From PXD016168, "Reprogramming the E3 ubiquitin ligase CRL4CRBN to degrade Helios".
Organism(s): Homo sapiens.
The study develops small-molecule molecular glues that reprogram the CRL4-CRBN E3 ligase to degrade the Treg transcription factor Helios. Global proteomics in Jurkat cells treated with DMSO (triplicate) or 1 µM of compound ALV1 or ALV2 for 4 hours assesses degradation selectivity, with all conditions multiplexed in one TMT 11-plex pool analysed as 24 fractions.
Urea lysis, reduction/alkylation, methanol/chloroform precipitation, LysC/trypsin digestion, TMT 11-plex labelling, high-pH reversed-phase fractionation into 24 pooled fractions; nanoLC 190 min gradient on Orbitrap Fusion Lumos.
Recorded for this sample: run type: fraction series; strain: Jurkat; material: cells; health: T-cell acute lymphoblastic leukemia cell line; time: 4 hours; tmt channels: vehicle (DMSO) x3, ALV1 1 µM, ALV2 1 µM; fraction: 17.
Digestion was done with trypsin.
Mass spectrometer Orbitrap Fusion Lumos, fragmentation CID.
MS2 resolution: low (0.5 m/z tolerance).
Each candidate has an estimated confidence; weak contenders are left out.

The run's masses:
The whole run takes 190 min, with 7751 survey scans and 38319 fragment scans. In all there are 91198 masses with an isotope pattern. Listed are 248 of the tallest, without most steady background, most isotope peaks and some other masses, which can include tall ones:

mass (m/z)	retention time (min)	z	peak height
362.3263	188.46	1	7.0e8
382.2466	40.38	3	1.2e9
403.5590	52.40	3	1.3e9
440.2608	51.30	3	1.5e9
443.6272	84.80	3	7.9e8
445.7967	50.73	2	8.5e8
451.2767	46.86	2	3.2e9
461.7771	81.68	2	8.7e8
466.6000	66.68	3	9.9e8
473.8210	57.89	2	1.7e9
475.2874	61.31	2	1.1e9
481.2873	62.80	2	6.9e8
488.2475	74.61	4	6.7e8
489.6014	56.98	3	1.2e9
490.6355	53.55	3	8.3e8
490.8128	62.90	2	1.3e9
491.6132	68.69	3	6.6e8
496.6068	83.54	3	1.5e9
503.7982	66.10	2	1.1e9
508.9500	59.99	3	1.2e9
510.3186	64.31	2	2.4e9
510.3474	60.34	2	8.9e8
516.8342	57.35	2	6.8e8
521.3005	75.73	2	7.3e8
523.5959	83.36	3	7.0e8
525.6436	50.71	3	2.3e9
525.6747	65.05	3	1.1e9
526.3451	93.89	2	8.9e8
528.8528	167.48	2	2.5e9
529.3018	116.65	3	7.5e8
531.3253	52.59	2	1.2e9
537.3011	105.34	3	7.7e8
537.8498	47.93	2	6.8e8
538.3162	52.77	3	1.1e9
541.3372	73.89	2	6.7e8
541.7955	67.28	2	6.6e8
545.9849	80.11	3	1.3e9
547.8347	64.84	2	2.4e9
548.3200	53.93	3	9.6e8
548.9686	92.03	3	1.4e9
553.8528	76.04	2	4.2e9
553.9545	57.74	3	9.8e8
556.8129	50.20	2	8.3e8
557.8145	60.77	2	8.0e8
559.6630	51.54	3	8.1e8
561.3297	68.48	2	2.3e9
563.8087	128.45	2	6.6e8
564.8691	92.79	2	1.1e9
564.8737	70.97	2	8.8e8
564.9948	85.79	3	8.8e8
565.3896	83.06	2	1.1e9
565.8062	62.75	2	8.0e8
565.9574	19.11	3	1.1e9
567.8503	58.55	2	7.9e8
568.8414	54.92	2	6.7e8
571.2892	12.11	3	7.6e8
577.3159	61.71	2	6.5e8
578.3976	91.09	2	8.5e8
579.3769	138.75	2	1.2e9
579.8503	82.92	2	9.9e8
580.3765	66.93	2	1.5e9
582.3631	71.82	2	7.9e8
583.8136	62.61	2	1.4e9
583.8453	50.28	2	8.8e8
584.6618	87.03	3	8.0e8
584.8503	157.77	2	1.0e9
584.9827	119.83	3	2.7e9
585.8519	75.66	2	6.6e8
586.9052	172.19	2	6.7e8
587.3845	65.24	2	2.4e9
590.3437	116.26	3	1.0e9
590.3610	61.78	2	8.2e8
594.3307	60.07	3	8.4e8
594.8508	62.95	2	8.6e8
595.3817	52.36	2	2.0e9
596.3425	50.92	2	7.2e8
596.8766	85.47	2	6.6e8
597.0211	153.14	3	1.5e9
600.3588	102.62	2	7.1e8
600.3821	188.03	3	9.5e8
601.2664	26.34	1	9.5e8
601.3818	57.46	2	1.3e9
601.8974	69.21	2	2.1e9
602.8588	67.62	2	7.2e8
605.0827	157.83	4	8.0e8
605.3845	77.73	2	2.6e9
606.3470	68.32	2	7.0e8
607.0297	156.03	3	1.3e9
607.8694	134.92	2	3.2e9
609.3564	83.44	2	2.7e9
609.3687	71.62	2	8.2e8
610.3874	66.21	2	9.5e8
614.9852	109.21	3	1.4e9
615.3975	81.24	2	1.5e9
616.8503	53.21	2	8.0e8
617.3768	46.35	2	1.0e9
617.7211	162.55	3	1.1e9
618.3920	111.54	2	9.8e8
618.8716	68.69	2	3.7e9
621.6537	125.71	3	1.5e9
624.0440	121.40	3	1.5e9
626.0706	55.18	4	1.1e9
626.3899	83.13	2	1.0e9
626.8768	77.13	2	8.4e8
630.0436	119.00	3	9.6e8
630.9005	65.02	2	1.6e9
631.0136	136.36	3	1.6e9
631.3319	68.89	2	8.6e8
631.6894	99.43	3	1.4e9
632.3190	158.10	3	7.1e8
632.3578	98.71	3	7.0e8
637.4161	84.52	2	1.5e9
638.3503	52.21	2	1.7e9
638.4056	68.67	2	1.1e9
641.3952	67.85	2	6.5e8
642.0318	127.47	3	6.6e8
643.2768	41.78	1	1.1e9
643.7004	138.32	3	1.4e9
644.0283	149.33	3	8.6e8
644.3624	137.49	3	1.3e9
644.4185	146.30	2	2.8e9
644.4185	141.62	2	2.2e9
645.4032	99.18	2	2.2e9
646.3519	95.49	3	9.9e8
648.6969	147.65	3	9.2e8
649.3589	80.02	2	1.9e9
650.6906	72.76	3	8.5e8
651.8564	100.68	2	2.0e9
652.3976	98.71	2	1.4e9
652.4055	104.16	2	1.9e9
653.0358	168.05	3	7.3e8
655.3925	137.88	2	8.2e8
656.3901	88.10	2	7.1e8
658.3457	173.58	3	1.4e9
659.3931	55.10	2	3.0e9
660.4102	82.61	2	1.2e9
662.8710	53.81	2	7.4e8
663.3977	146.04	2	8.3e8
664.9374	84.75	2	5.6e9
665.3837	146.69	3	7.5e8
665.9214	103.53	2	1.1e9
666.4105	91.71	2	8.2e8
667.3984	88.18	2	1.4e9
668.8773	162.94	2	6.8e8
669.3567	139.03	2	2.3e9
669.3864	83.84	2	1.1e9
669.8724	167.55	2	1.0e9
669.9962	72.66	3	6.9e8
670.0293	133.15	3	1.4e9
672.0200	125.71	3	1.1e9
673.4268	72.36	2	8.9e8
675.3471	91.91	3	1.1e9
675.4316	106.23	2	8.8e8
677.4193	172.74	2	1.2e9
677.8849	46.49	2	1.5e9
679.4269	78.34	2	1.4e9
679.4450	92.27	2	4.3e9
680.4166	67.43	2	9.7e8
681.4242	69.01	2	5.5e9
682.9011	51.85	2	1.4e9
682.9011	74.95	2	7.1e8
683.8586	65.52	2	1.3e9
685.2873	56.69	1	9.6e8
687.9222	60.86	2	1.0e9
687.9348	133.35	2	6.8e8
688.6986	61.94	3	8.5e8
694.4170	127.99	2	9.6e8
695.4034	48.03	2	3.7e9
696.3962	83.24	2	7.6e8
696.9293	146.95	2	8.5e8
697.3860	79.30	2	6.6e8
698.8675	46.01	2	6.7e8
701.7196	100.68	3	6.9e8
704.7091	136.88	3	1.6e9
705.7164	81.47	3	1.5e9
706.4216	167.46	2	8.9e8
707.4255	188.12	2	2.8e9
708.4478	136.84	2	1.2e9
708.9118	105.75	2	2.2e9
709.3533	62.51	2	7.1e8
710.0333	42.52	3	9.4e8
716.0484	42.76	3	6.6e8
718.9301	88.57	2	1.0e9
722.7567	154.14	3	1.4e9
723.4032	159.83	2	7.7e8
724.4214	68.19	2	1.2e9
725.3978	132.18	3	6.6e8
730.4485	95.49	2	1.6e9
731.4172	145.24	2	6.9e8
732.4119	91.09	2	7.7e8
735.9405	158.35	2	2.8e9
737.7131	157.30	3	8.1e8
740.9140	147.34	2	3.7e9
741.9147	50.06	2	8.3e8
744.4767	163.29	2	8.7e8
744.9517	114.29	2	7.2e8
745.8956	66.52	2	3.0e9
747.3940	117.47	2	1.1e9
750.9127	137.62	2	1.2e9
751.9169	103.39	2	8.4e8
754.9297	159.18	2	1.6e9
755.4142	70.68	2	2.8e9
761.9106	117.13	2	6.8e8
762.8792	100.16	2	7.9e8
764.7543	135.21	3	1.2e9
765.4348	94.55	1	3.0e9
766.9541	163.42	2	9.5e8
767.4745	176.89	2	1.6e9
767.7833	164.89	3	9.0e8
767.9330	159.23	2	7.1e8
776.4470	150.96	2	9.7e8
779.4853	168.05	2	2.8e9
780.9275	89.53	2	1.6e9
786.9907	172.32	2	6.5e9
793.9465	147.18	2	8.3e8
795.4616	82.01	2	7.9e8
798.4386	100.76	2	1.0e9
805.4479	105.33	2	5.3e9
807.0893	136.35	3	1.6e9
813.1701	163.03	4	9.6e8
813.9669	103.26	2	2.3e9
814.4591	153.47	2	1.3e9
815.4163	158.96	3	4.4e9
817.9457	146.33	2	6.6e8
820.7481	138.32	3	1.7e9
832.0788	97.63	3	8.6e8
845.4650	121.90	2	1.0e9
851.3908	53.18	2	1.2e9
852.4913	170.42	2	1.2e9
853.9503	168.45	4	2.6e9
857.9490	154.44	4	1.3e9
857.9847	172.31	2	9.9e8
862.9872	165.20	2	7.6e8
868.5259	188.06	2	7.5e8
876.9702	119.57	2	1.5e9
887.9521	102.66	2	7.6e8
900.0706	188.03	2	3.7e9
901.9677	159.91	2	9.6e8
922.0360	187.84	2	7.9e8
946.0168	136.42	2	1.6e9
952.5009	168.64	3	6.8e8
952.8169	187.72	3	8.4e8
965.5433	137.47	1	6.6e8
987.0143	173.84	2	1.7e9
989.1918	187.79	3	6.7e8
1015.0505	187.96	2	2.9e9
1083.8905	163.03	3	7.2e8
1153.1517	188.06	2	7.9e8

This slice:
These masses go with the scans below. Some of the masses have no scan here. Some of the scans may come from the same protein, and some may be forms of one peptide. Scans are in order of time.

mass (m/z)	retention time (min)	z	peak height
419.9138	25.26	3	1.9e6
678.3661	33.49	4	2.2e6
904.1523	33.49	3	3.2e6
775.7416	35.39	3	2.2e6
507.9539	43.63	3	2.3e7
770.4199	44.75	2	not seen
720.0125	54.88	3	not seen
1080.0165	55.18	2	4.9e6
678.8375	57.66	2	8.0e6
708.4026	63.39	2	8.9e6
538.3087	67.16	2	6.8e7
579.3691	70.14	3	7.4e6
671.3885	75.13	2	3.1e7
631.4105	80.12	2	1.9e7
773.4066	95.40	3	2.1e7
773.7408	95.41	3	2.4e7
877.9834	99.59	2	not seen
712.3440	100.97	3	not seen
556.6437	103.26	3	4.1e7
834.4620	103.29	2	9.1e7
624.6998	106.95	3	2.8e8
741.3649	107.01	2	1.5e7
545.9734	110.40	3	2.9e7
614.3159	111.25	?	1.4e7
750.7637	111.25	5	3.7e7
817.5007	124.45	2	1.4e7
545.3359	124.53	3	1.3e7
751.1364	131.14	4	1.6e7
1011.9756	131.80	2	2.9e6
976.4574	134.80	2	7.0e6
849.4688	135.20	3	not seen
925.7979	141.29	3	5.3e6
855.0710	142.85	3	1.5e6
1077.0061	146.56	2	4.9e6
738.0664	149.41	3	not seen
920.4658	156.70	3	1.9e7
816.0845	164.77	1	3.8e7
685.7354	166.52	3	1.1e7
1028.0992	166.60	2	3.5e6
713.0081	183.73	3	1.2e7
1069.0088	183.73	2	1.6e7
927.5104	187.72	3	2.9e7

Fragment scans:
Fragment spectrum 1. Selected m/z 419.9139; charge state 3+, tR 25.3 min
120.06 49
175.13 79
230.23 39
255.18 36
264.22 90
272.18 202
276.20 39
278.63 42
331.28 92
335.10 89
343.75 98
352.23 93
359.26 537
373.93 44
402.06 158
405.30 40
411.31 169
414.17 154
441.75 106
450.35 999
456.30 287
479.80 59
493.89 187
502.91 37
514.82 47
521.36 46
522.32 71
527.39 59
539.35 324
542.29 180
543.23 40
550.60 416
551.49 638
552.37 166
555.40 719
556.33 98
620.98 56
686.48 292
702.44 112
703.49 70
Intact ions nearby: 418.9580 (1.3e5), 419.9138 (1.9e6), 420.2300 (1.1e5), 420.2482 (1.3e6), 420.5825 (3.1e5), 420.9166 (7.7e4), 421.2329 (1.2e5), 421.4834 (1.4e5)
Proposed peptide: (+229.16)-EPVFQRPR [0.99]
Annotation: 120.06: F immonium | 175.13: y(1) | 255.18: y(2)-NH3 | 272.18: y(2) | 278.63: y(4)²⁺ | 331.28: a(1) | 359.26: b(1) | 402.06: y(6)²⁺ | 411.31: y(3)-NH3 | 414.17: precursor-H2O³⁺ | 450.35: y(7)²⁺ | 456.30: b(2) | 493.89: b(6)²⁺ | 527.39: a(3) | 539.35: y(4)-NH3 | 542.29: b(7)²⁺ | 555.40: b(3) | 702.44: b(4)

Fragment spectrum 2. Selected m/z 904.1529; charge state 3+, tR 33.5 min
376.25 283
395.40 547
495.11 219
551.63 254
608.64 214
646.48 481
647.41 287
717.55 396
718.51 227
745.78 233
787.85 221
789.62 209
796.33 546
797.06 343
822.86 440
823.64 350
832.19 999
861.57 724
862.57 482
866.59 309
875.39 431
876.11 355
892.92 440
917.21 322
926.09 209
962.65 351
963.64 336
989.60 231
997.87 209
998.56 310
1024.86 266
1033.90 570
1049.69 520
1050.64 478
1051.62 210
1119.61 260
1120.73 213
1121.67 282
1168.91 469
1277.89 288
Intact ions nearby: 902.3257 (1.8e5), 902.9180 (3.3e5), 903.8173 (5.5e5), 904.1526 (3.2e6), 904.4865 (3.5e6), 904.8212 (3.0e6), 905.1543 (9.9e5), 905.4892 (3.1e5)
Proposed peptide: (+229.16)-K(+229.16)SDQALNC(+57.02)GGTASTGSAGNVK(+229.16) [0.99]
Annotation: 376.25: y(1) | 395.40: b(3)²⁺ | 495.11: b(5)²⁺ | 551.63: b(6)²⁺ | 608.64: b(7)²⁺ | 646.48: y(4) | 717.55: y(5) | 718.51: y(5) isotope | 745.78: b(10)²⁺ | 789.62: b(3) | 796.33: b(11)²⁺ | 861.57: y(7) | 862.57: y(7) isotope | 875.39: b(13)²⁺ | 962.65: y(8) | 997.87: b(16)²⁺ | 1049.69: y(9)

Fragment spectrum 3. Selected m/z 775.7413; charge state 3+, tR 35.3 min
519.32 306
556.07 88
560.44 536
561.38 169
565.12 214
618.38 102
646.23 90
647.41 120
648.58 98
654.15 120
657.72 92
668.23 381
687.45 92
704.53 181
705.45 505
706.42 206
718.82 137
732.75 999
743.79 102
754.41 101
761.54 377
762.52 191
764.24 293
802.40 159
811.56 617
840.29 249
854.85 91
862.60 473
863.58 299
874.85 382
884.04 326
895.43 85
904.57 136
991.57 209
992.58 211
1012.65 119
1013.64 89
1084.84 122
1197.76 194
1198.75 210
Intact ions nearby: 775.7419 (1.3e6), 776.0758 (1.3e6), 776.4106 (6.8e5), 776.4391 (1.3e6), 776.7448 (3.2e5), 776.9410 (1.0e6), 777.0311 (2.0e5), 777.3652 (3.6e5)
Proposed peptide: (+229.16)-SSDVSPPLGQHETGGSPSK(+229.16) [0.99]
Annotation: 519.32: b(3) | 560.44: y(3) | 561.38: y(3) isotope | 565.12: y(9)²⁺ | 618.38: b(4) | 647.41: y(4) | 657.72: y(11)²⁺ | 668.23: b(11)²⁺ | 687.45: b(5)-H2O or y(5)-NH3 | 704.53: y(5) | 705.45: b(5) | 706.42: b(5) isotope | 732.75: b(12)²⁺ | 761.54: y(6) | 840.29: b(15)²⁺ | 854.85: y(15)²⁺ | 862.60: y(7) | 863.58: y(7) isotope | 991.57: y(8) | 1012.65: b(8) | 1013.64: b(8) isotope | 1197.76: b(10)

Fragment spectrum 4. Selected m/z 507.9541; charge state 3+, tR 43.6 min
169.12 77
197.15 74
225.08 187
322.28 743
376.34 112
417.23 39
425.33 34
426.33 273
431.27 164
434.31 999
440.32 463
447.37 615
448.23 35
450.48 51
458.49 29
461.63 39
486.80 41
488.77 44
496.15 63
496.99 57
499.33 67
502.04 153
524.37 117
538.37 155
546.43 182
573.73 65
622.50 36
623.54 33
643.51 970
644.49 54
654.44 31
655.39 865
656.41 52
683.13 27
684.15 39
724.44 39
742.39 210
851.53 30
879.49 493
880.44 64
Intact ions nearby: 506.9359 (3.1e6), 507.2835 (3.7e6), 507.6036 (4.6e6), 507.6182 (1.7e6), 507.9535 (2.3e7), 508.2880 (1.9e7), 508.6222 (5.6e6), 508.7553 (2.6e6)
Proposed peptide: (+229.16)-FYDSHPVAK(+229.16) [0.99]
Annotation: 322.28: y(4)²⁺ | 376.34: y(1) | 425.33: y(6)-H2O²⁺ | 431.27: b(5)-H2O²⁺ | 434.31: y(6)²⁺ | 440.32: b(5)²⁺ | 447.37: y(2) | 448.23: y(2) isotope | 488.77: b(6)²⁺ | 502.04: precursor-H2O³⁺ | 538.37: b(7)²⁺ | 546.43: y(3) | 643.51: y(4) | 644.49: y(4) isotope | 655.39: b(3) | 656.41: b(3) isotope | 724.44: b(4)-H2O | 742.39: b(4) | 879.49: b(5) | 880.44: b(5) isotope

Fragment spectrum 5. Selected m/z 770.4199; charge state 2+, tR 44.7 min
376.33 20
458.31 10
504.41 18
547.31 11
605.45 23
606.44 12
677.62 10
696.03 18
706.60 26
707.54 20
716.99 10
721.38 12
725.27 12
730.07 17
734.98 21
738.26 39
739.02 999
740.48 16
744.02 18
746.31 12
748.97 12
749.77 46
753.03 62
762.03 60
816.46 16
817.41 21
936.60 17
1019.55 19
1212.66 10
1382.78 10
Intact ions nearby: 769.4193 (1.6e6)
Proposed peptide: (+229.16)-VEM(+15.99)EELTSK(+229.16) [0.90]
Annotation: 605.45: b(3) | 606.44: b(3) isotope

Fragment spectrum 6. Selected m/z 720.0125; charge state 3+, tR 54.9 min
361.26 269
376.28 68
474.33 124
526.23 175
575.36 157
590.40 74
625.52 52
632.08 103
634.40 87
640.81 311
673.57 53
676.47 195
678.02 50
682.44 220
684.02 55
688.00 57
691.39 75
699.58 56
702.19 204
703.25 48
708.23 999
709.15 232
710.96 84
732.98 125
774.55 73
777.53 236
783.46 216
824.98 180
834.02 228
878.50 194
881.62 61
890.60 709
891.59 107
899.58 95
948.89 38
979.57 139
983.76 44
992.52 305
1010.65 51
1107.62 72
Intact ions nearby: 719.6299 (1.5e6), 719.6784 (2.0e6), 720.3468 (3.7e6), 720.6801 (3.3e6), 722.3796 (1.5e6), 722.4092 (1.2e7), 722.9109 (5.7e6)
Proposed peptide: (+229.16)-AGTSC(+57.02)ANC(+57.02)QTTTTTLWR [0.99]
Annotation: 361.26: y(2) | 474.33: y(3) | 526.23: b(8)²⁺ | 575.36: y(4) | 590.40: b(9)²⁺ | 625.52: y(10)-H2O²⁺ | 632.08: b(10)-H2O²⁺ | 634.40: y(10)²⁺ | 640.81: b(10)²⁺ | 676.47: y(5) | 682.44: b(11)-H2O²⁺ or y(11)-H2O²⁺ | 732.98: b(12)-H2O²⁺ | 777.53: y(6) | 783.46: b(13)-H2O²⁺ | 834.02: b(14)-H2O²⁺ | 878.50: y(7) | 890.60: b(15)-H2O²⁺ | 899.58: b(15)²⁺ | 979.57: y(8) | 983.76: b(16)-H2O²⁺ | 992.52: b(16)²⁺ | 1107.62: y(9)

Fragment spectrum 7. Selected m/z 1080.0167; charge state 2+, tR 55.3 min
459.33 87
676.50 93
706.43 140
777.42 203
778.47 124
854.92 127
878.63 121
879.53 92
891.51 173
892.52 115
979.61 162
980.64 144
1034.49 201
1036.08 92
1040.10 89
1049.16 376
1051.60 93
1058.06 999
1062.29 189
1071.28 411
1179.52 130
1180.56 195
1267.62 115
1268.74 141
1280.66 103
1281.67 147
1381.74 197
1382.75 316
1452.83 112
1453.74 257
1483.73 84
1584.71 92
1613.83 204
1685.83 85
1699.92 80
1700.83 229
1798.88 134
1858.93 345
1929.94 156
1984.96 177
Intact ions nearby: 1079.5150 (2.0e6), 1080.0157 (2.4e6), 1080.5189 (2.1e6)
Proposed peptide: (+229.16)-AGTSC(+57.02)ANC(+57.02)Q(+0.98)TTTTTLWR [0.45] or (+229.16)-AGTSC(+57.02)ANC(+57.02)QTTTTTLWR as its M+1 isotope [0.30] or (+229.16)-AGTSC(+57.02)AN(+0.98)C(+57.02)QTTTTTLWR [0.10]
Annotation (top candidate): 459.33: b(3) | 676.50: y(5) | 706.43: b(5) | 777.42: b(6) or y(6) | 878.63: y(7) | 891.51: b(7) | 892.52: b(7) isotope | 979.61: y(8) | 1034.49: b(8)-NH3 | 1051.60: b(8) | 1071.28: precursor-H2O²⁺ | 1180.56: b(9) | 1268.74: y(10) | 1281.67: b(10) | 1382.75: y(11) | 1453.74: y(12) | 1483.73: b(12) | 1584.71: b(13) | 1613.83: y(13) | 1685.83: b(14) | 1700.83: y(14) | 1798.88: b(15) | 1858.93: y(16) | 1984.96: b(16)

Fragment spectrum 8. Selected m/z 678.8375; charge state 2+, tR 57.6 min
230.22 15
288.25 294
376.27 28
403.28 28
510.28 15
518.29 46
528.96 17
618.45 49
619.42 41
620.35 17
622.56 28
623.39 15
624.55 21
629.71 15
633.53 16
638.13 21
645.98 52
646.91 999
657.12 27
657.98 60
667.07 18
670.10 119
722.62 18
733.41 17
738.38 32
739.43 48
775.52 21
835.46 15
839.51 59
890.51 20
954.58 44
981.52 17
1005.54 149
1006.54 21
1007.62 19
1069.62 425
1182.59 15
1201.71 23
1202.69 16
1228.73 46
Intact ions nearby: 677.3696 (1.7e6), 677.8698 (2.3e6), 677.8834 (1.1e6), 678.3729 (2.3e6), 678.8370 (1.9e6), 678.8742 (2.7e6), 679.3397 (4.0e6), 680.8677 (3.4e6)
Proposed peptide: (+229.16)-VM(+15.99)TFDDDIR [0.99]
Annotation: 288.25: y(2) | 403.28: y(3) | 518.29: y(4) | 670.10: precursor-H2O²⁺ | 839.51: b(5) | 954.58: b(6) | 1069.62: b(7) | 1182.59: b(8)

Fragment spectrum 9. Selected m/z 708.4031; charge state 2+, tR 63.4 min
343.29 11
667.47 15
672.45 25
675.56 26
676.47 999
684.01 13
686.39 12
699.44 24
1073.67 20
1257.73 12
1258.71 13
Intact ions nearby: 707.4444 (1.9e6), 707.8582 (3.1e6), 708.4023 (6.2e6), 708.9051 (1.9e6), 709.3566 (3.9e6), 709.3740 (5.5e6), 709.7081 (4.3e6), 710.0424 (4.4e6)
Proposed peptide: (+229.16)-LTGGSFTM(+15.99)K(+229.16) [0.60]
Annotation: 343.29: b(1) | 699.44: precursor-H2O²⁺ | 1073.67: y(8)

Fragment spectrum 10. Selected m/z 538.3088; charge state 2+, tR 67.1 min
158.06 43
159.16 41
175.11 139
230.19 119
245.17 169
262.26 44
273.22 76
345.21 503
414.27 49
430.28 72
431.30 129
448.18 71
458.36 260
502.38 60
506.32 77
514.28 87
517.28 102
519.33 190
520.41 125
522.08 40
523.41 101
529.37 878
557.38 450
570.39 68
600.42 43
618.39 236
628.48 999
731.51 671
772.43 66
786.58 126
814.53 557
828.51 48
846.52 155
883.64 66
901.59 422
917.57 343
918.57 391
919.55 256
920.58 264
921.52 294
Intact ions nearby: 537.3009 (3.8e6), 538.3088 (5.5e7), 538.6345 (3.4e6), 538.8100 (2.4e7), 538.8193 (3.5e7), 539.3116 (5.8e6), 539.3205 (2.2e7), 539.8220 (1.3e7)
Proposed peptide: (+229.16)-DLVAWSR [0.99]
Annotation: 158.06: y(1)-NH3 | 159.16: W immonium | 175.11: y(1) | 245.17: y(2)-NH3 | 262.26: y(2) | 345.21: b(1) | 431.30: y(3)-NH3 | 448.18: y(3) | 458.36: b(2) | 502.38: y(4)-NH3 | 519.33: y(4) | 557.38: b(3) | 618.39: y(5) | 628.48: b(4) | 731.51: y(6) | 814.53: b(5) | 883.64: b(6)-H2O | 901.59: b(6)

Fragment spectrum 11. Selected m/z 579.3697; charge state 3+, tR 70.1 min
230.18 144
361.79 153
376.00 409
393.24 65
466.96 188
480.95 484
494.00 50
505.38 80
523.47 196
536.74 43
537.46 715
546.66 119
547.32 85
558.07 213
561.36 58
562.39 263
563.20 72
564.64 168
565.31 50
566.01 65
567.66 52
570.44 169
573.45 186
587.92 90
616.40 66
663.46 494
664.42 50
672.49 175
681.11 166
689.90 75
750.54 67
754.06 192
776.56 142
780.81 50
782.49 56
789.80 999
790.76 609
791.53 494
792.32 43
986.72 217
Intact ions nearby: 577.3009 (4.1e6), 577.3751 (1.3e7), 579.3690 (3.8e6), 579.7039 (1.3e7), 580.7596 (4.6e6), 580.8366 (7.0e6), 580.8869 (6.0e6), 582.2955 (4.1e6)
Proposed peptide: (+229.16)-YK(+229.16)PLITGEK(+229.16) [0.99]
Annotation: 376.00: b(2)²⁺ | 393.24: b(1) | 480.95: b(4)²⁺ | 494.00: y(7)²⁺ | 505.38: y(2) | 537.46: b(5)²⁺ | 562.39: y(3) | 563.20: y(3) isotope | 573.45: precursor-H2O³⁺ | 587.92: b(6)²⁺ | 616.40: b(7)²⁺ | 663.46: y(4) | 664.42: y(4) isotope | 681.11: b(8)²⁺ | 750.54: b(2) | 776.56: y(5) | 986.72: y(7)

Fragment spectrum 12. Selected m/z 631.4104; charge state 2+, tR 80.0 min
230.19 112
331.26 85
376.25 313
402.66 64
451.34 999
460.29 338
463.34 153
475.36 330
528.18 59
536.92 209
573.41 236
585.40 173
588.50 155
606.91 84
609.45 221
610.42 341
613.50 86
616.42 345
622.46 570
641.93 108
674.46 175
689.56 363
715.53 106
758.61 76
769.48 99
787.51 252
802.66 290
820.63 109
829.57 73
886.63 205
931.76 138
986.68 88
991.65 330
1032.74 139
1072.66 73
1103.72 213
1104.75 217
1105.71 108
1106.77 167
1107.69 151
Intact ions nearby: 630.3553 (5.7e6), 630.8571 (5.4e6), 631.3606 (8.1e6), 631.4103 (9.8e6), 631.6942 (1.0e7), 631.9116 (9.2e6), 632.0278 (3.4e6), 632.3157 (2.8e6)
Proposed peptide: (+229.16)-TEITIVK(+229.16) [0.99]
Annotation: 331.26: b(1) | 376.25: y(1) | 460.29: b(2) | 475.36: y(2) | 573.41: b(3) | 588.50: y(3) | 622.46: precursor-H2O²⁺ | 674.46: b(4) | 689.56: y(4) | 769.48: b(5)-H2O | 787.51: b(5) | 802.66: y(5) | 886.63: b(6) | 931.76: y(6)

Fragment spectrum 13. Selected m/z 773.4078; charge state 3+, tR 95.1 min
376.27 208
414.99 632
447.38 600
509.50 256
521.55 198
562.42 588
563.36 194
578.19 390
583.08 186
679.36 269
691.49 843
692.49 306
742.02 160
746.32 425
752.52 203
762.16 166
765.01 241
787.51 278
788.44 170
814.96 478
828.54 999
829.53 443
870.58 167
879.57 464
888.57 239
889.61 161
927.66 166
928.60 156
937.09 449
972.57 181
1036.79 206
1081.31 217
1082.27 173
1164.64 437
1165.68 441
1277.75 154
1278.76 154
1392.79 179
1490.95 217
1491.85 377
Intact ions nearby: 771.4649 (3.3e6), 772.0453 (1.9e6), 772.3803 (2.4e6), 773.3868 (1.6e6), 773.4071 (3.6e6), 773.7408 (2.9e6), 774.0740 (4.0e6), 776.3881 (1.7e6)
Proposed peptide: (+229.16)-QNLSDTFEINVHEDAK(+229.16) [0.99]
Annotation: 376.27: y(1) | 414.99: y(5)²⁺ | 447.38: y(2) | 521.55: y(7)²⁺ | 562.42: y(3) | 563.36: y(3) isotope | 578.19: y(8)²⁺ | 583.08: b(8)²⁺ | 691.49: y(4) | 692.49: y(4) isotope | 746.32: b(11)²⁺ | 787.51: b(5) | 788.44: b(5) isotope | 828.54: y(5) | 829.53: y(5) isotope | 888.57: b(6) | 889.61: b(6) isotope | 927.66: y(6) | 1164.64: b(8) | 1277.75: b(9) | 1278.76: b(9) isotope | 1490.95: b(11)

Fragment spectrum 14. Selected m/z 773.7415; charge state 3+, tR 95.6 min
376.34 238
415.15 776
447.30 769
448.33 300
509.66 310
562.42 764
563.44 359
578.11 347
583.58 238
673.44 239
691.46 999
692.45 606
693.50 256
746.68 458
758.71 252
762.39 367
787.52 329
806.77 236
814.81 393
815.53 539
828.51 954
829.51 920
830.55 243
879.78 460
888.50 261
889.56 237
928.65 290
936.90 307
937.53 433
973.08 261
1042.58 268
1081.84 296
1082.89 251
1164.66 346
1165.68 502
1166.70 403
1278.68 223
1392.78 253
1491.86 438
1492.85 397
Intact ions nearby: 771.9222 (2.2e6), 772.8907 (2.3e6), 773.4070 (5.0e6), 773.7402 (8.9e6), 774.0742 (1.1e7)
Against scan 13, this peptide measures about 1.00 Da heavier. Recurring here: that scan's b(6), b(8), b(11)²⁺, y(1), y(2), y(3), y(4) and y(5).
Proposed peptide: (+229.16)-QNLSDTFEIN(+0.98)VHEDAK(+229.16) [0.65] or (+229.16)-QNLSDTFEINVHEDAK(+229.16) as its M+1 isotope [0.15] or (+229.16)-QN(+0.98)LSDTFEINVHEDAK(+229.16) [0.10]
Annotation (top candidate): 376.34: y(1) | 447.30: y(2) | 448.33: y(2) isotope | 562.42: y(3) | 563.44: y(3) isotope | 673.44: y(4)-H2O | 691.46: y(4) | 746.68: b(11)²⁺ | 787.52: b(5) | 814.81: b(12)²⁺ | 828.51: y(5) | 879.78: b(13)²⁺ | 888.50: b(6) | 936.90: b(14)²⁺ | 1042.58: y(7) | 1164.66: b(8) | 1392.78: b(10) | 1491.86: b(11) | 1492.85: b(11) isotope

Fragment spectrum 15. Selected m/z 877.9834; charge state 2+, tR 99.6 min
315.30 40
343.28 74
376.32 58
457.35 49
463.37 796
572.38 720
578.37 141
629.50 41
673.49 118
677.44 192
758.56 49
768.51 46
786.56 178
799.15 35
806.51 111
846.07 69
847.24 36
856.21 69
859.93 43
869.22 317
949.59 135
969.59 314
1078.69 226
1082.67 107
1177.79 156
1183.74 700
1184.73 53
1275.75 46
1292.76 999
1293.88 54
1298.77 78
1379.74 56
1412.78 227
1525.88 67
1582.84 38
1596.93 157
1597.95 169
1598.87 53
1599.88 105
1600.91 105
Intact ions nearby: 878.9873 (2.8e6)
Proposed peptide: (+229.16)-INDTIYEVDSK(+229.16) [0.99]
Annotation: 315.30: a(1) | 343.28: b(1) | 376.32: y(1) | 457.35: b(2) | 463.37: y(2) | 572.38: b(3) | 578.37: y(3) | 673.49: b(4) | 677.44: y(4) | 758.56: a(5) | 768.51: b(5)-H2O | 786.56: b(5) | 806.51: y(5) | 869.22: precursor-H2O²⁺ | 949.59: b(6) | 969.59: y(6) | 1078.69: b(7) | 1082.67: y(7) | 1177.79: b(8) | 1183.74: y(8) | 1184.73: y(8) isotope | 1275.75: b(9)-NH3 | 1292.76: b(9) | 1293.88: b(9) isotope | 1298.77: y(9) | 1379.74: b(10) | 1412.78: y(10)

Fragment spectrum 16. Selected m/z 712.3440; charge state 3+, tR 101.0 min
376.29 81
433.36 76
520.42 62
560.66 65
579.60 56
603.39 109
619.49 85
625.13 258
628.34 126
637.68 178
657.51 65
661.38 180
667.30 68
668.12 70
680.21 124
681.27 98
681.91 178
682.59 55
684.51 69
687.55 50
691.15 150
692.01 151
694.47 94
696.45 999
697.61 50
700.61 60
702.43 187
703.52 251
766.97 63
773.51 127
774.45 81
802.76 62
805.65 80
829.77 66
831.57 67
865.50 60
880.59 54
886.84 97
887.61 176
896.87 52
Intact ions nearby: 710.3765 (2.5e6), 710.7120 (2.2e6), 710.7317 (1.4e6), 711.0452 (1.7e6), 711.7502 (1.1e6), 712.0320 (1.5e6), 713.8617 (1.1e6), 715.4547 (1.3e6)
Proposed peptide: (+229.16)-HSM(+15.99)N(+0.98)PFC(+57.02)EIAVEEAVR [0.50]
Annotation: 603.39: y(5) | 681.91: b(9)²⁺ | 684.51: y(6)-H2O | 702.43: y(6) | 766.97: b(11)²⁺ | 773.51: y(7) | 774.45: y(7) isotope | 831.57: b(12)²⁺

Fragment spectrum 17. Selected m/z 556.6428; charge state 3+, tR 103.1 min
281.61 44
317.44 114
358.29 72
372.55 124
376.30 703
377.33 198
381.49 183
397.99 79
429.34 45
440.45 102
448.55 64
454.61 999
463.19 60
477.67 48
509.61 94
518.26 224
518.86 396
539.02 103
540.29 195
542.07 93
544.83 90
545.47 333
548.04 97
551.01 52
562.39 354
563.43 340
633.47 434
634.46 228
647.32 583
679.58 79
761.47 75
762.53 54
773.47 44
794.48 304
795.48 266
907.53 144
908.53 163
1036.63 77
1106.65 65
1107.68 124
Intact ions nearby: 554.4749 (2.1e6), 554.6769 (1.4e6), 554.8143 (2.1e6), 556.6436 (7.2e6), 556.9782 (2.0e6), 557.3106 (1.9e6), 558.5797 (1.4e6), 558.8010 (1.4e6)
Proposed peptide: (+229.16)-AQSYDIQAWK(+229.16) [0.99]
Annotation: 281.61: y(2)²⁺ | 317.44: y(3)²⁺ | 358.29: y(1)-H2O | 376.30: y(1) | 377.33: y(1) isotope | 381.49: y(4)²⁺ | 397.99: b(5)²⁺ | 429.34: b(2) | 454.61: b(6)²⁺ | 509.61: b(7)-H2O²⁺ | 518.26: b(7)²⁺ | 544.83: b(8)-H2O²⁺ | 551.01: precursor-H2O³⁺ | 562.39: y(2) | 633.47: y(3) | 634.46: y(3) isotope | 647.32: b(9)²⁺ | 679.58: b(4) | 761.47: y(4) | 794.48: b(5) | 907.53: b(6) | 1106.65: b(8)

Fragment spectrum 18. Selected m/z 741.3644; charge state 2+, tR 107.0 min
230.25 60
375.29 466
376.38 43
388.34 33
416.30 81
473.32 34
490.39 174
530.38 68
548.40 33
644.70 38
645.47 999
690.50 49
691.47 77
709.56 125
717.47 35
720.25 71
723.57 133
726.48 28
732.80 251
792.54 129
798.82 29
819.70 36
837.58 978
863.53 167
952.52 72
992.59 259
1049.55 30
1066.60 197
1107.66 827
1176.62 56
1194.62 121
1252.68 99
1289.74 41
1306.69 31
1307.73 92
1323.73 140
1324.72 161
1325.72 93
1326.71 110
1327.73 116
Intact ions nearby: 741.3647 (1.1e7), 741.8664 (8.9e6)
Proposed peptide: (+229.16)-WNDFAEDSLR [0.99]
Annotation: 375.29: y(3) | 376.38: y(3) isotope | 388.34: a(1) | 416.30: b(1) | 473.32: y(4)-NH3 | 490.39: y(4) | 530.38: b(2) | 645.47: b(3) | 690.50: y(6) | 732.80: precursor-H2O²⁺ | 792.54: b(4) | 837.58: y(7) | 863.53: b(5) | 952.52: y(8) | 992.59: b(6) | 1049.55: y(9)-NH3 | 1066.60: y(9) | 1107.66: b(7) | 1176.62: b(8)-H2O | 1194.62: b(8) | 1289.74: b(9)-H2O | 1307.73: b(9)

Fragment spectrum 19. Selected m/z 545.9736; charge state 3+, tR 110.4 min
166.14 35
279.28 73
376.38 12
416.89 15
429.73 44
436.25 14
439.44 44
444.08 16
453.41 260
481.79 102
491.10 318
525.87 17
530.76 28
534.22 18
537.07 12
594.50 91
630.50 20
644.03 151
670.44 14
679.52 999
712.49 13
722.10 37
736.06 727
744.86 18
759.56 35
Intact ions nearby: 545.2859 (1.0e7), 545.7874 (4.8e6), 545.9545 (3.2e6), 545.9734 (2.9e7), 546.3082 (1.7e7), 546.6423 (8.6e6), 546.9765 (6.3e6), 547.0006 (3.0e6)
Proposed peptide: (+229.16)-VTLSEGPHHVALF [0.99]
Annotation: 166.14: y(1) | 279.28: y(2) | 429.73: b(10)³⁺ | 439.44: y(8)²⁺ | 453.41: b(11)³⁺ | 491.10: b(12)³⁺ | 594.50: b(9)²⁺ | 630.50: b(4) | 644.03: b(10)²⁺ | 679.52: b(11)²⁺ | 736.06: b(12)²⁺ | 759.56: b(5)

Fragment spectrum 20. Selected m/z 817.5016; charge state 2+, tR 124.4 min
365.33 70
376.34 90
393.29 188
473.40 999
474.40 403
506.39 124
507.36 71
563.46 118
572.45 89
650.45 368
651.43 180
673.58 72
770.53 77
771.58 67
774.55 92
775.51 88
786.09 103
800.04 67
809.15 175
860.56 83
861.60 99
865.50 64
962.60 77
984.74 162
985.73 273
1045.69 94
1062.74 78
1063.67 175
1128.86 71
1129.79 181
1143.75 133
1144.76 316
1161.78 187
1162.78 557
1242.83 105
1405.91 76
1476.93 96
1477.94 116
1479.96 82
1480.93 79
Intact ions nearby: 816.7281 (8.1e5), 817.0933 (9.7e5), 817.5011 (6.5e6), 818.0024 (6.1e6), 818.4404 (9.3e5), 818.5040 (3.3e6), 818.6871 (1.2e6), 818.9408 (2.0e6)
Proposed peptide: (+229.16)-YLGSPITTVPK(+229.16) [0.99]
Annotation: 365.33: a(1) | 376.34: y(1) | 393.29: b(1) | 473.40: y(2) | 474.40: y(2) isotope | 506.39: b(2) | 563.46: b(3) | 572.45: y(3) | 650.45: b(4) | 651.43: b(4) isotope | 673.58: y(4) | 774.55: y(5) | 860.56: b(6) | 984.74: y(7) | 1045.69: b(8)-NH3 | 1062.74: b(8) | 1128.86: y(9) | 1143.75: b(9)-H2O | 1161.78: b(9)

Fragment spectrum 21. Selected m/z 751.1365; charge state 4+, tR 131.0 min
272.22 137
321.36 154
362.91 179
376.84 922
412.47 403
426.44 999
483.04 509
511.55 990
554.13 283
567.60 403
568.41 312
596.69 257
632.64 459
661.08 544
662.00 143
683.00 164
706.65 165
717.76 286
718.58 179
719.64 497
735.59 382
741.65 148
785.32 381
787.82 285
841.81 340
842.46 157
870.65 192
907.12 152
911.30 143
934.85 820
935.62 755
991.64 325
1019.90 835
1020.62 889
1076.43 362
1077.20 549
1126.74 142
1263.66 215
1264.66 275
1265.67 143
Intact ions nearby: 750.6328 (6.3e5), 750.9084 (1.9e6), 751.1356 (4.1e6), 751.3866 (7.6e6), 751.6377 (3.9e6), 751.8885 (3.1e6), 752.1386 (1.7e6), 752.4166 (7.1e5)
Proposed peptide: (+229.16)-EAHGQVLGLGELSAFPHQELEEEPR [0.99]
Annotation: 272.22: y(2) | 376.84: b(5)²⁺ | 426.44: b(6)²⁺ | 483.04: b(7)²⁺ | 511.55: b(8)²⁺ | 596.69: b(10)²⁺ | 632.64: y(10)²⁺ | 661.08: b(11)²⁺ or y(17)³⁺ | 717.76: b(12)²⁺ or y(19)³⁺ | 741.65: y(12)²⁺ | 785.32: y(13)²⁺ | 841.81: y(14)²⁺ | 934.85: y(16)²⁺ | 1019.90: y(18)²⁺ | 1076.43: y(19)²⁺ | 1263.66: y(10)

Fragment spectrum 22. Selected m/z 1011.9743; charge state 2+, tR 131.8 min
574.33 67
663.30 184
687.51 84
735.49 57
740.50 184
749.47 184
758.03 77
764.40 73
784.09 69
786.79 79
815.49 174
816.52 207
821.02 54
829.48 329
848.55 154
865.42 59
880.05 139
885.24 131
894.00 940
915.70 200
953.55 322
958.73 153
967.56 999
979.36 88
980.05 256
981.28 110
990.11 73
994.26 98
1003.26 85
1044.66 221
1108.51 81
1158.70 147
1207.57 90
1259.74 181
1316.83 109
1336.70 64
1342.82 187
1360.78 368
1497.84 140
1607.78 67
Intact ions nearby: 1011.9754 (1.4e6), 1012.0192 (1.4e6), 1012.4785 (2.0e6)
Proposed peptide: (+229.16)-WGTIEVENTTHC(+57.02)EFA [0.99]
Annotation: 574.33: b(3) | 663.30: y(5) | 687.51: b(4) | 749.47: b(11)²⁺ | 764.40: y(6) | 816.52: b(5) | 829.48: b(12)²⁺ | 865.42: y(7) | 894.00: b(13)²⁺ | 915.70: b(6) | 967.56: b(14)²⁺ | 979.36: y(8) | 1003.26: precursor-H2O²⁺ | 1044.66: b(7) | 1108.51: y(9) | 1158.70: b(8) | 1207.57: y(10) | 1259.74: b(9) | 1336.70: y(11) | 1342.82: b(10)-H2O | 1360.78: b(10) | 1497.84: b(11) | 1607.78: y(14)

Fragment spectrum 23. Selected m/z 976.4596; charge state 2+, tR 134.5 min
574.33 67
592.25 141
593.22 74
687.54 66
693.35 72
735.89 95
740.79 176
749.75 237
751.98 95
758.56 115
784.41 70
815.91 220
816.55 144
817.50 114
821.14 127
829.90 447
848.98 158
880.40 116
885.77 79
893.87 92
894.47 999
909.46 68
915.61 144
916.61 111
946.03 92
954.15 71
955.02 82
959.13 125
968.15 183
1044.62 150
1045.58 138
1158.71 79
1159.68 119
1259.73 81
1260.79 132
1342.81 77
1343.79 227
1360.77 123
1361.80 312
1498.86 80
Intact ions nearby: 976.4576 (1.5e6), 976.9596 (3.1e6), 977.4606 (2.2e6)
Against scan 22, the neutral mass is about 71.03 Da lighter. Shared peaks include that scan's b(4), b(5), b(6), b(7), b(8), b(9), b(10) and b(12)²⁺. Shifted by that mass: scan 22's y(5) to 592.25 (y(4) here), y(6) to 693.35 (y(5) here).
Proposed peptide: (+229.16)-WGTIEVENTTHC(+57.02)EF [0.99]
Annotation: 592.25: y(4) | 593.22: y(4) isotope | 687.54: b(4) | 693.35: y(5) | 816.55: b(5) | 829.90: b(12)²⁺ | 915.61: b(6) | 1044.62: b(7) | 1158.71: b(8) | 1259.73: b(9) | 1342.81: b(10)-H2O | 1343.79: b(10)-NH3 | 1360.77: b(10)

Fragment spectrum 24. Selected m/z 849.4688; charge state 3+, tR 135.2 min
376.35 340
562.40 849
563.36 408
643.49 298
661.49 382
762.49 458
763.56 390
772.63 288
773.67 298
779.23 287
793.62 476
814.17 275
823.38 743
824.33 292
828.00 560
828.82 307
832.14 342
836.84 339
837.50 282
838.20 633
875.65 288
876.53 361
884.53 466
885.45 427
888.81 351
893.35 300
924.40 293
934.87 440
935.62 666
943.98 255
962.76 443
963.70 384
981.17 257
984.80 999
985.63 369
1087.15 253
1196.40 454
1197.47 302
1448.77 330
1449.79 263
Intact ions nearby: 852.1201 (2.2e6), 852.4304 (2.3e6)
Proposed peptide: (+229.16)-AVEGSVLVSSSSDHSLTVWK(+229.16) [0.99]
Annotation: 376.35: y(1) | 562.40: y(2) | 563.36: y(2) isotope | 643.49: y(3)-H2O | 661.49: y(3) | 762.49: y(4) | 772.63: b(6) | 773.67: y(12)-NH3²⁺ | 836.84: b(15)²⁺ | 875.65: y(5) | 893.35: b(16)²⁺ | 943.98: b(17)²⁺ | 962.76: y(6) | 981.17: y(16)²⁺ | 984.80: b(8) | 985.63: b(8) isotope

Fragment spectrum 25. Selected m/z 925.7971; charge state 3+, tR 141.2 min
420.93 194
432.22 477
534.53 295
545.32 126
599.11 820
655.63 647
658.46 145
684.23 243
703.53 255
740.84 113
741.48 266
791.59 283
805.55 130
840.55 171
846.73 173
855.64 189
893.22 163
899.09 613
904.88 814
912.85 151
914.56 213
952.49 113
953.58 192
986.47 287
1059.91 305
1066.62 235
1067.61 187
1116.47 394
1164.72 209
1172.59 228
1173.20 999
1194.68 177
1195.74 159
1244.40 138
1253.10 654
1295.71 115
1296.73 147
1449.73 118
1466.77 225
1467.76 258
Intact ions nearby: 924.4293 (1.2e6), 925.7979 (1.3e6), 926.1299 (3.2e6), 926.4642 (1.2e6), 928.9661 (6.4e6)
Proposed peptide: (+229.16)-DTGTVHLNELGNTQNFM(+15.99)LLC(+57.02)PR [0.99]
Annotation: 420.93: b(6)²⁺ | 432.22: y(3) | 534.53: b(8)²⁺ | 545.32: y(4) | 599.11: b(9)²⁺ | 655.63: b(10)²⁺ | 658.46: y(5) | 684.23: b(11)²⁺ | 703.53: b(5) | 740.84: b(12)²⁺ | 791.59: b(13)²⁺ | 805.55: y(6) | 840.55: b(6) | 846.73: b(14)-H2O²⁺ or y(14)-NH3²⁺ | 855.64: b(14)²⁺ | 912.85: b(15)²⁺ | 952.49: y(7) | 953.58: b(7) | 986.47: b(16)²⁺ | 1059.91: b(17)²⁺ | 1066.62: y(8) | 1116.47: b(18)²⁺ | 1172.59: b(19)²⁺ | 1194.68: y(9) | 1195.74: y(9) isotope | 1253.10: b(20)²⁺ | 1295.71: y(10) | 1449.73: y(12)-NH3 | 1466.77: y(12) | 1467.76: y(12) isotope

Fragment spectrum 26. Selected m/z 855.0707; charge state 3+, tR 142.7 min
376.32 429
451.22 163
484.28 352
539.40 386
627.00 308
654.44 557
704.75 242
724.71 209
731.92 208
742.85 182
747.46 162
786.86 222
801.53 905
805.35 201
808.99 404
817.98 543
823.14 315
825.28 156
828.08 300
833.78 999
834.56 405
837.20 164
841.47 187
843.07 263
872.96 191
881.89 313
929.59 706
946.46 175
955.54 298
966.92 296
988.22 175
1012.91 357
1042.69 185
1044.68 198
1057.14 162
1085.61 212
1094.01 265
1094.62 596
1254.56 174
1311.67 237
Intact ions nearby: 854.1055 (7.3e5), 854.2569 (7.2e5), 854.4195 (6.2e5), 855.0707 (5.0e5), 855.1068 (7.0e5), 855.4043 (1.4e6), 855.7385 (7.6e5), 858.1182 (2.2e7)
Proposed peptide: GRDDC(+57.02)GTFEDTGPLLQFDYK(+229.16) [0.99]
Annotation: 376.32: y(1) | 539.40: y(2) | 627.00: y(8)²⁺ | 654.44: y(3) | 704.75: b(13)²⁺ | 801.53: y(4) | 808.99: b(15)-H2O²⁺ | 817.98: b(15)²⁺ | 828.08: y(12)²⁺ | 872.96: b(16)-H2O²⁺ | 881.89: b(16)²⁺ | 929.59: y(5) | 946.46: b(17)-H2O²⁺ | 955.54: b(17)²⁺ | 1012.91: b(18)²⁺ | 1042.69: y(6) | 1085.61: b(19)-H2O²⁺ | 1094.62: b(19)²⁺ | 1254.56: b(11) | 1311.67: b(12)

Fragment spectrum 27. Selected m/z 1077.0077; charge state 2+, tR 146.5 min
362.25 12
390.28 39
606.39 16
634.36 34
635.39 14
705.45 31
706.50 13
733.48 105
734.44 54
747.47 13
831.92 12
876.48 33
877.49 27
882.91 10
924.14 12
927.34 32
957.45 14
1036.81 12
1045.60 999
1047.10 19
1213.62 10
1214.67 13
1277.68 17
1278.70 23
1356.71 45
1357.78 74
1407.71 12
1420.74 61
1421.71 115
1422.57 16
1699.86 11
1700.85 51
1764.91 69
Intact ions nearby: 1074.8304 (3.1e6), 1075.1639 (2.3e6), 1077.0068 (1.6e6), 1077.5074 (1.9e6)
Proposed peptide: (+229.16)-C(+57.02)PFVPQM(+15.99)GDEVYYFR [0.90]
Annotation: 362.25: a(1) | 390.28: b(1) | 606.39: a(3) | 634.36: b(3) | 635.39: b(3) isotope | 705.45: a(4) | 733.48: b(4) | 734.44: b(4) isotope | 747.47: y(5) | 876.48: y(6) | 1277.68: b(9) | 1420.74: y(11)

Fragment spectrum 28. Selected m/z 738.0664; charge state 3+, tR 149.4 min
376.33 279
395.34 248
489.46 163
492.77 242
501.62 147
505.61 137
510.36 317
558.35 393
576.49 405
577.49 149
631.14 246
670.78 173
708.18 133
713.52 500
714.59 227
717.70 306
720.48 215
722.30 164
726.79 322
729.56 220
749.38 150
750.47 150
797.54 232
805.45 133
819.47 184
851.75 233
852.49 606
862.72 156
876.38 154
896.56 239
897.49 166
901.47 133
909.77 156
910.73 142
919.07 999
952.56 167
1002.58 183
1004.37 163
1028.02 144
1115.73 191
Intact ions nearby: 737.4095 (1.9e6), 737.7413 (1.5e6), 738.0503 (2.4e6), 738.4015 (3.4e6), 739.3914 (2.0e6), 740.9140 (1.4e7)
Proposed peptide: (+229.16)-DEFQFLQAQYHSLK(+229.16) [0.99]
Annotation: 376.33: y(1) | 489.46: y(2) | 576.49: y(3) | 577.49: y(3) isotope | 713.52: y(4) | 714.59: y(4) isotope | 749.38: b(4) | 862.72: b(12)²⁺ | 876.38: y(5) | 896.56: b(5) | 897.49: b(5) isotope | 919.07: b(13)²⁺

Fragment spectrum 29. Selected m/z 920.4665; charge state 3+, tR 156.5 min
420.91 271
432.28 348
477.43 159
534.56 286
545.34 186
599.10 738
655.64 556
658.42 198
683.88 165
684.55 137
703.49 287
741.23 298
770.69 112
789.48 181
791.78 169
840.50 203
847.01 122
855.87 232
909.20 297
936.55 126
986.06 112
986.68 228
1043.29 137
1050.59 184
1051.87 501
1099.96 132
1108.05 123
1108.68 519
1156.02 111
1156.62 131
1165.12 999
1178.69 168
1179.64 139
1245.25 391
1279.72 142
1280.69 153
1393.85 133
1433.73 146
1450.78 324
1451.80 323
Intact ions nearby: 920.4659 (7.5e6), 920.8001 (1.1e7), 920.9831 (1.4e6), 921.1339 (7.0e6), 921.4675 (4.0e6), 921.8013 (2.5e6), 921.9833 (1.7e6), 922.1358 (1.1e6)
Compared with scan 25, this peptide measures about 15.99 Da lighter. Recurring here: scan 25's b(11)²⁺, b(12)²⁺, b(13)²⁺, b(14)²⁺, b(16)²⁺, y(3), y(4) and y(5). Moved by the same mass, divided by the ion's charge: scan 25's b(17)²⁺ to 1051.87, b(18)²⁺ to 1108.05, y(6) to 789.48, y(7) to 936.55, y(8) to 1050.59.
Proposed peptide: (+229.16)-DTGTVHLNELGNTQNFMLLC(+57.02)PR [0.99]
Annotation: 420.91: b(6)²⁺ | 432.28: y(3) | 477.43: b(7)²⁺ | 534.56: b(8)²⁺ | 545.34: y(4) | 599.10: b(9)²⁺ | 655.64: b(10)²⁺ | 658.42: y(5) | 683.88: b(11)²⁺ | 703.49: b(5) | 741.23: b(12)²⁺ | 789.48: y(6) | 791.78: b(13)²⁺ | 840.50: b(6) | 855.87: b(14)²⁺ | 936.55: y(7) | 986.06: b(16)²⁺ | 1050.59: y(8) | 1051.87: b(17)²⁺ | 1108.05: b(18)²⁺ | 1178.69: y(9) | 1279.72: y(10) | 1393.85: y(11) | 1433.73: y(12)-NH3 | 1450.78: y(12) | 1451.80: y(12) isotope

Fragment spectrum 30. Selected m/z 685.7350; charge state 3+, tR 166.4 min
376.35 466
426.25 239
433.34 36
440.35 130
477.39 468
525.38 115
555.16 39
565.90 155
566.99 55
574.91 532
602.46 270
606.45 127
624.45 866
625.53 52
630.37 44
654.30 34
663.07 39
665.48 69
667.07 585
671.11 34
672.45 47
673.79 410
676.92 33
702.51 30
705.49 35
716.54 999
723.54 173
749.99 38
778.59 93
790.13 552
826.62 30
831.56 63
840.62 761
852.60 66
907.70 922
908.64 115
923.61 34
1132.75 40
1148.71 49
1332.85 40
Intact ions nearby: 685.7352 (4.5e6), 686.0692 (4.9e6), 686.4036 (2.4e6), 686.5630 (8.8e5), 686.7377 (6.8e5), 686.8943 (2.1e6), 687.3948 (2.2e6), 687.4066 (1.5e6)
Proposed peptide: (+229.16)-PLPQLEPQAEVFTK(+229.16) [0.99]
Annotation: 376.35: y(1) | 440.35: b(2) | 477.39: y(2) | 565.90: y(8)-H2O²⁺ | 574.91: y(8)²⁺ | 602.46: b(9)²⁺ | 606.45: y(3)-H2O | 624.45: y(3) | 625.53: y(3) isotope | 630.37: y(9)-H2O²⁺ | 665.48: b(4) | 667.07: b(10)²⁺ | 705.49: y(4)-H2O | 716.54: b(11)²⁺ | 723.54: y(4) | 778.59: b(5) | 790.13: b(12)²⁺ | 831.56: b(13)-H2O²⁺ | 840.62: b(13)²⁺ | 852.60: y(5) | 907.70: b(6) | 908.64: b(6) isotope | 923.61: y(6) | 1132.75: b(8) | 1148.71: y(8) | 1332.85: b(10)

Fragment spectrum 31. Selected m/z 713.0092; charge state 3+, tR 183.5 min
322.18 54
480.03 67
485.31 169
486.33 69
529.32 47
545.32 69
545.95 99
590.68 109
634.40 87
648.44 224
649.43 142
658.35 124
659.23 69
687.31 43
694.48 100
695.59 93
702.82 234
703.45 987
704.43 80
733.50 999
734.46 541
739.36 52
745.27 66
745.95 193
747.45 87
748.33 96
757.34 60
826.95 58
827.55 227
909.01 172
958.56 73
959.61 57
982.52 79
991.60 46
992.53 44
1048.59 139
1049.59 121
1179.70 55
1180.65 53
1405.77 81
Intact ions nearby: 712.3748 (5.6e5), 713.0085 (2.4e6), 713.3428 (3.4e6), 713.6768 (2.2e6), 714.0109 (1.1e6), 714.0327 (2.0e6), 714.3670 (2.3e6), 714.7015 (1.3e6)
Against scan 27, the neutral mass is about 16.00 Da lighter. Recurring here: that scan's b(3), b(4) and y(5).
Proposed peptide: (+229.16)-C(+57.02)PFVPQMGDEVYYFR [0.99]
Annotation: 322.18: y(2) | 485.31: y(3) | 486.33: y(3) isotope | 545.32: b(7)²⁺ | 590.68: y(9)²⁺ | 634.40: b(3) | 648.44: y(4) | 702.82: y(11)²⁺ | 733.50: b(4) | 734.46: b(4) isotope | 747.45: y(5) | 826.95: b(12)²⁺ | 958.56: b(6) | 959.61: b(6) isotope | 991.60: y(7) | 1048.59: y(8) | 1179.70: y(9)

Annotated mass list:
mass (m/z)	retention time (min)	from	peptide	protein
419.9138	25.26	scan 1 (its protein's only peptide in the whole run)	(+229.16)-EPVFQRPR	MRPS23 (rests on one peptide)
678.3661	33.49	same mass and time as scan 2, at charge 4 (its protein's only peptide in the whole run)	(+229.16)-K(+229.16)SDQALNC(+57.02)GGTASTGSAGNVK(+229.16)	RFXAP (rests on one peptide)
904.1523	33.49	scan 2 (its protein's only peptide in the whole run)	(+229.16)-K(+229.16)SDQALNC(+57.02)GGTASTGSAGNVK(+229.16)	RFXAP (rests on one peptide)
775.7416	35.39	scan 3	(+229.16)-SSDVSPPLGQHETGGSPSK(+229.16)	NEK1
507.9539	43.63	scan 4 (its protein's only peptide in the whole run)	(+229.16)-FYDSHPVAK(+229.16)	ZBED4 (rests on one peptide)
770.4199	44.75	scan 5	(+229.16)-VEM(+15.99)EELTSK(+229.16)	GOLGA4
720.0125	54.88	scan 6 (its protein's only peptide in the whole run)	(+229.16)-AGTSC(+57.02)ANC(+57.02)QTTTTTLWR	GATA3 (rests on one peptide)
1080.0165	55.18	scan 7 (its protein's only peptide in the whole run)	(+229.16)-AGTSC(+57.02)ANC(+57.02)Q(+0.98)TTTTTLWR (uncertain)	GATA3 (rests on one peptide)
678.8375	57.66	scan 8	(+229.16)-VM(+15.99)TFDDDIR	ARMC6
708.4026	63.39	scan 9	(+229.16)-LTGGSFTM(+15.99)K(+229.16) (uncertain)	PHIP, if the peptide is right
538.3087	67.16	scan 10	(+229.16)-DLVAWSR	PHIP
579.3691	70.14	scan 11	(+229.16)-YK(+229.16)PLITGEK(+229.16)	NEK1
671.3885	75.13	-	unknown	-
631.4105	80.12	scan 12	(+229.16)-TEITIVK(+229.16)	SEPTIN9
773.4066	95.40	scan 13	(+229.16)-QNLSDTFEINVHEDAK(+229.16)	NEK1
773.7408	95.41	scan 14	(+229.16)-QNLSDTFEIN(+0.98)VHEDAK(+229.16) (uncertain)	NEK1
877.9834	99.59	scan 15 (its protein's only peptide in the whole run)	(+229.16)-INDTIYEVDSK(+229.16)	HELQ (rests on one peptide)
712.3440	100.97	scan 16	(+229.16)-HSM(+15.99)N(+0.98)PFC(+57.02)EIAVEEAVR (only a guess)	ETFB, if the peptide is right
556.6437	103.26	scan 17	(+229.16)-AQSYDIQAWK(+229.16)	PHIP
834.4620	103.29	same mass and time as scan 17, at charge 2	(+229.16)-AQSYDIQAWK(+229.16)	PHIP
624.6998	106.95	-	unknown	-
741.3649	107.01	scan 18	(+229.16)-WNDFAEDSLR	OPA1
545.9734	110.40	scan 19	(+229.16)-VTLSEGPHHVALF	OPA1
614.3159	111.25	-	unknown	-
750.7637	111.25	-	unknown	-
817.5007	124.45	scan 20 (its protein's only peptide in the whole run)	(+229.16)-YLGSPITTVPK(+229.16)	CDC25C (rests on one peptide)
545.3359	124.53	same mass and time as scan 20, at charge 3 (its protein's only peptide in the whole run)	(+229.16)-YLGSPITTVPK(+229.16)	CDC25C (rests on one peptide)
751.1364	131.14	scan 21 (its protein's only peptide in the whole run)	(+229.16)-EAHGQVLGLGELSAFPHQELEEEPR	RAB44 (rests on one peptide)
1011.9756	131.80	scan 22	(+229.16)-WGTIEVENTTHC(+57.02)EFA	SEPTIN9
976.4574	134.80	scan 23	(+229.16)-WGTIEVENTTHC(+57.02)EF	SEPTIN9
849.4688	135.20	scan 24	(+229.16)-AVEGSVLVSSSSDHSLTVWK(+229.16)	WDR81
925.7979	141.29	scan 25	(+229.16)-DTGTVHLNELGNTQNFM(+15.99)LLC(+57.02)PR	TSR1
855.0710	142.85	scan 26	GRDDC(+57.02)GTFEDTGPLLQFDYK(+229.16)	RRP1B
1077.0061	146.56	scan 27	(+229.16)-C(+57.02)PFVPQM(+15.99)GDEVYYFR	PHIP
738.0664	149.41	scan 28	(+229.16)-DEFQFLQAQYHSLK(+229.16)	TLE3
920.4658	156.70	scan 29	(+229.16)-DTGTVHLNELGNTQNFMLLC(+57.02)PR	TSR1
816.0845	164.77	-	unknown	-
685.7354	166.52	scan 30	(+229.16)-PLPQLEPQAEVFTK(+229.16)	GOLGA4
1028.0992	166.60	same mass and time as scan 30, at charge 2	(+229.16)-PLPQLEPQAEVFTK(+229.16)	GOLGA4
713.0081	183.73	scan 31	(+229.16)-C(+57.02)PFVPQMGDEVYYFR	PHIP
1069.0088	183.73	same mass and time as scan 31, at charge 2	(+229.16)-C(+57.02)PFVPQMGDEVYYFR	PHIP
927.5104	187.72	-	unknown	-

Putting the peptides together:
- Scans 3, 11, 13 and 14: 3 peptides of Serine/threonine-protein kinase Nek1 (NEK1, Q96PY6). These scans cover residues 649-667, 730-745 and 843-851 of its 1258 residues.
- Scans 5 and 30: 2 peptides of Golgin subfamily A member 4 (GOLGA4, Q13439). These scans cover residues 247-260 and 1872-1880 of its 2230 residues.
- Scans 10, 17, 27 and 31: 3 peptides of PH-interacting protein (PHIP, Q8WWQ0). These scans cover residues 715-721, 954-968 and 1313-1322 of its 1821 residues. Scan 9 may belong here too.
- Scans 12, 22 and 23: 3 peptides of Septin-9 (SEPTIN9, Q9UHD8). These scans cover residues 150-156 and 520-534 of its 586 residues.
- Scans 18 and 19: 2 peptides of Dynamin-like GTPase OPA1, mitochondrial (OPA1, O60313). These scans cover residues 329-341 and 714-723 of its 960 residues.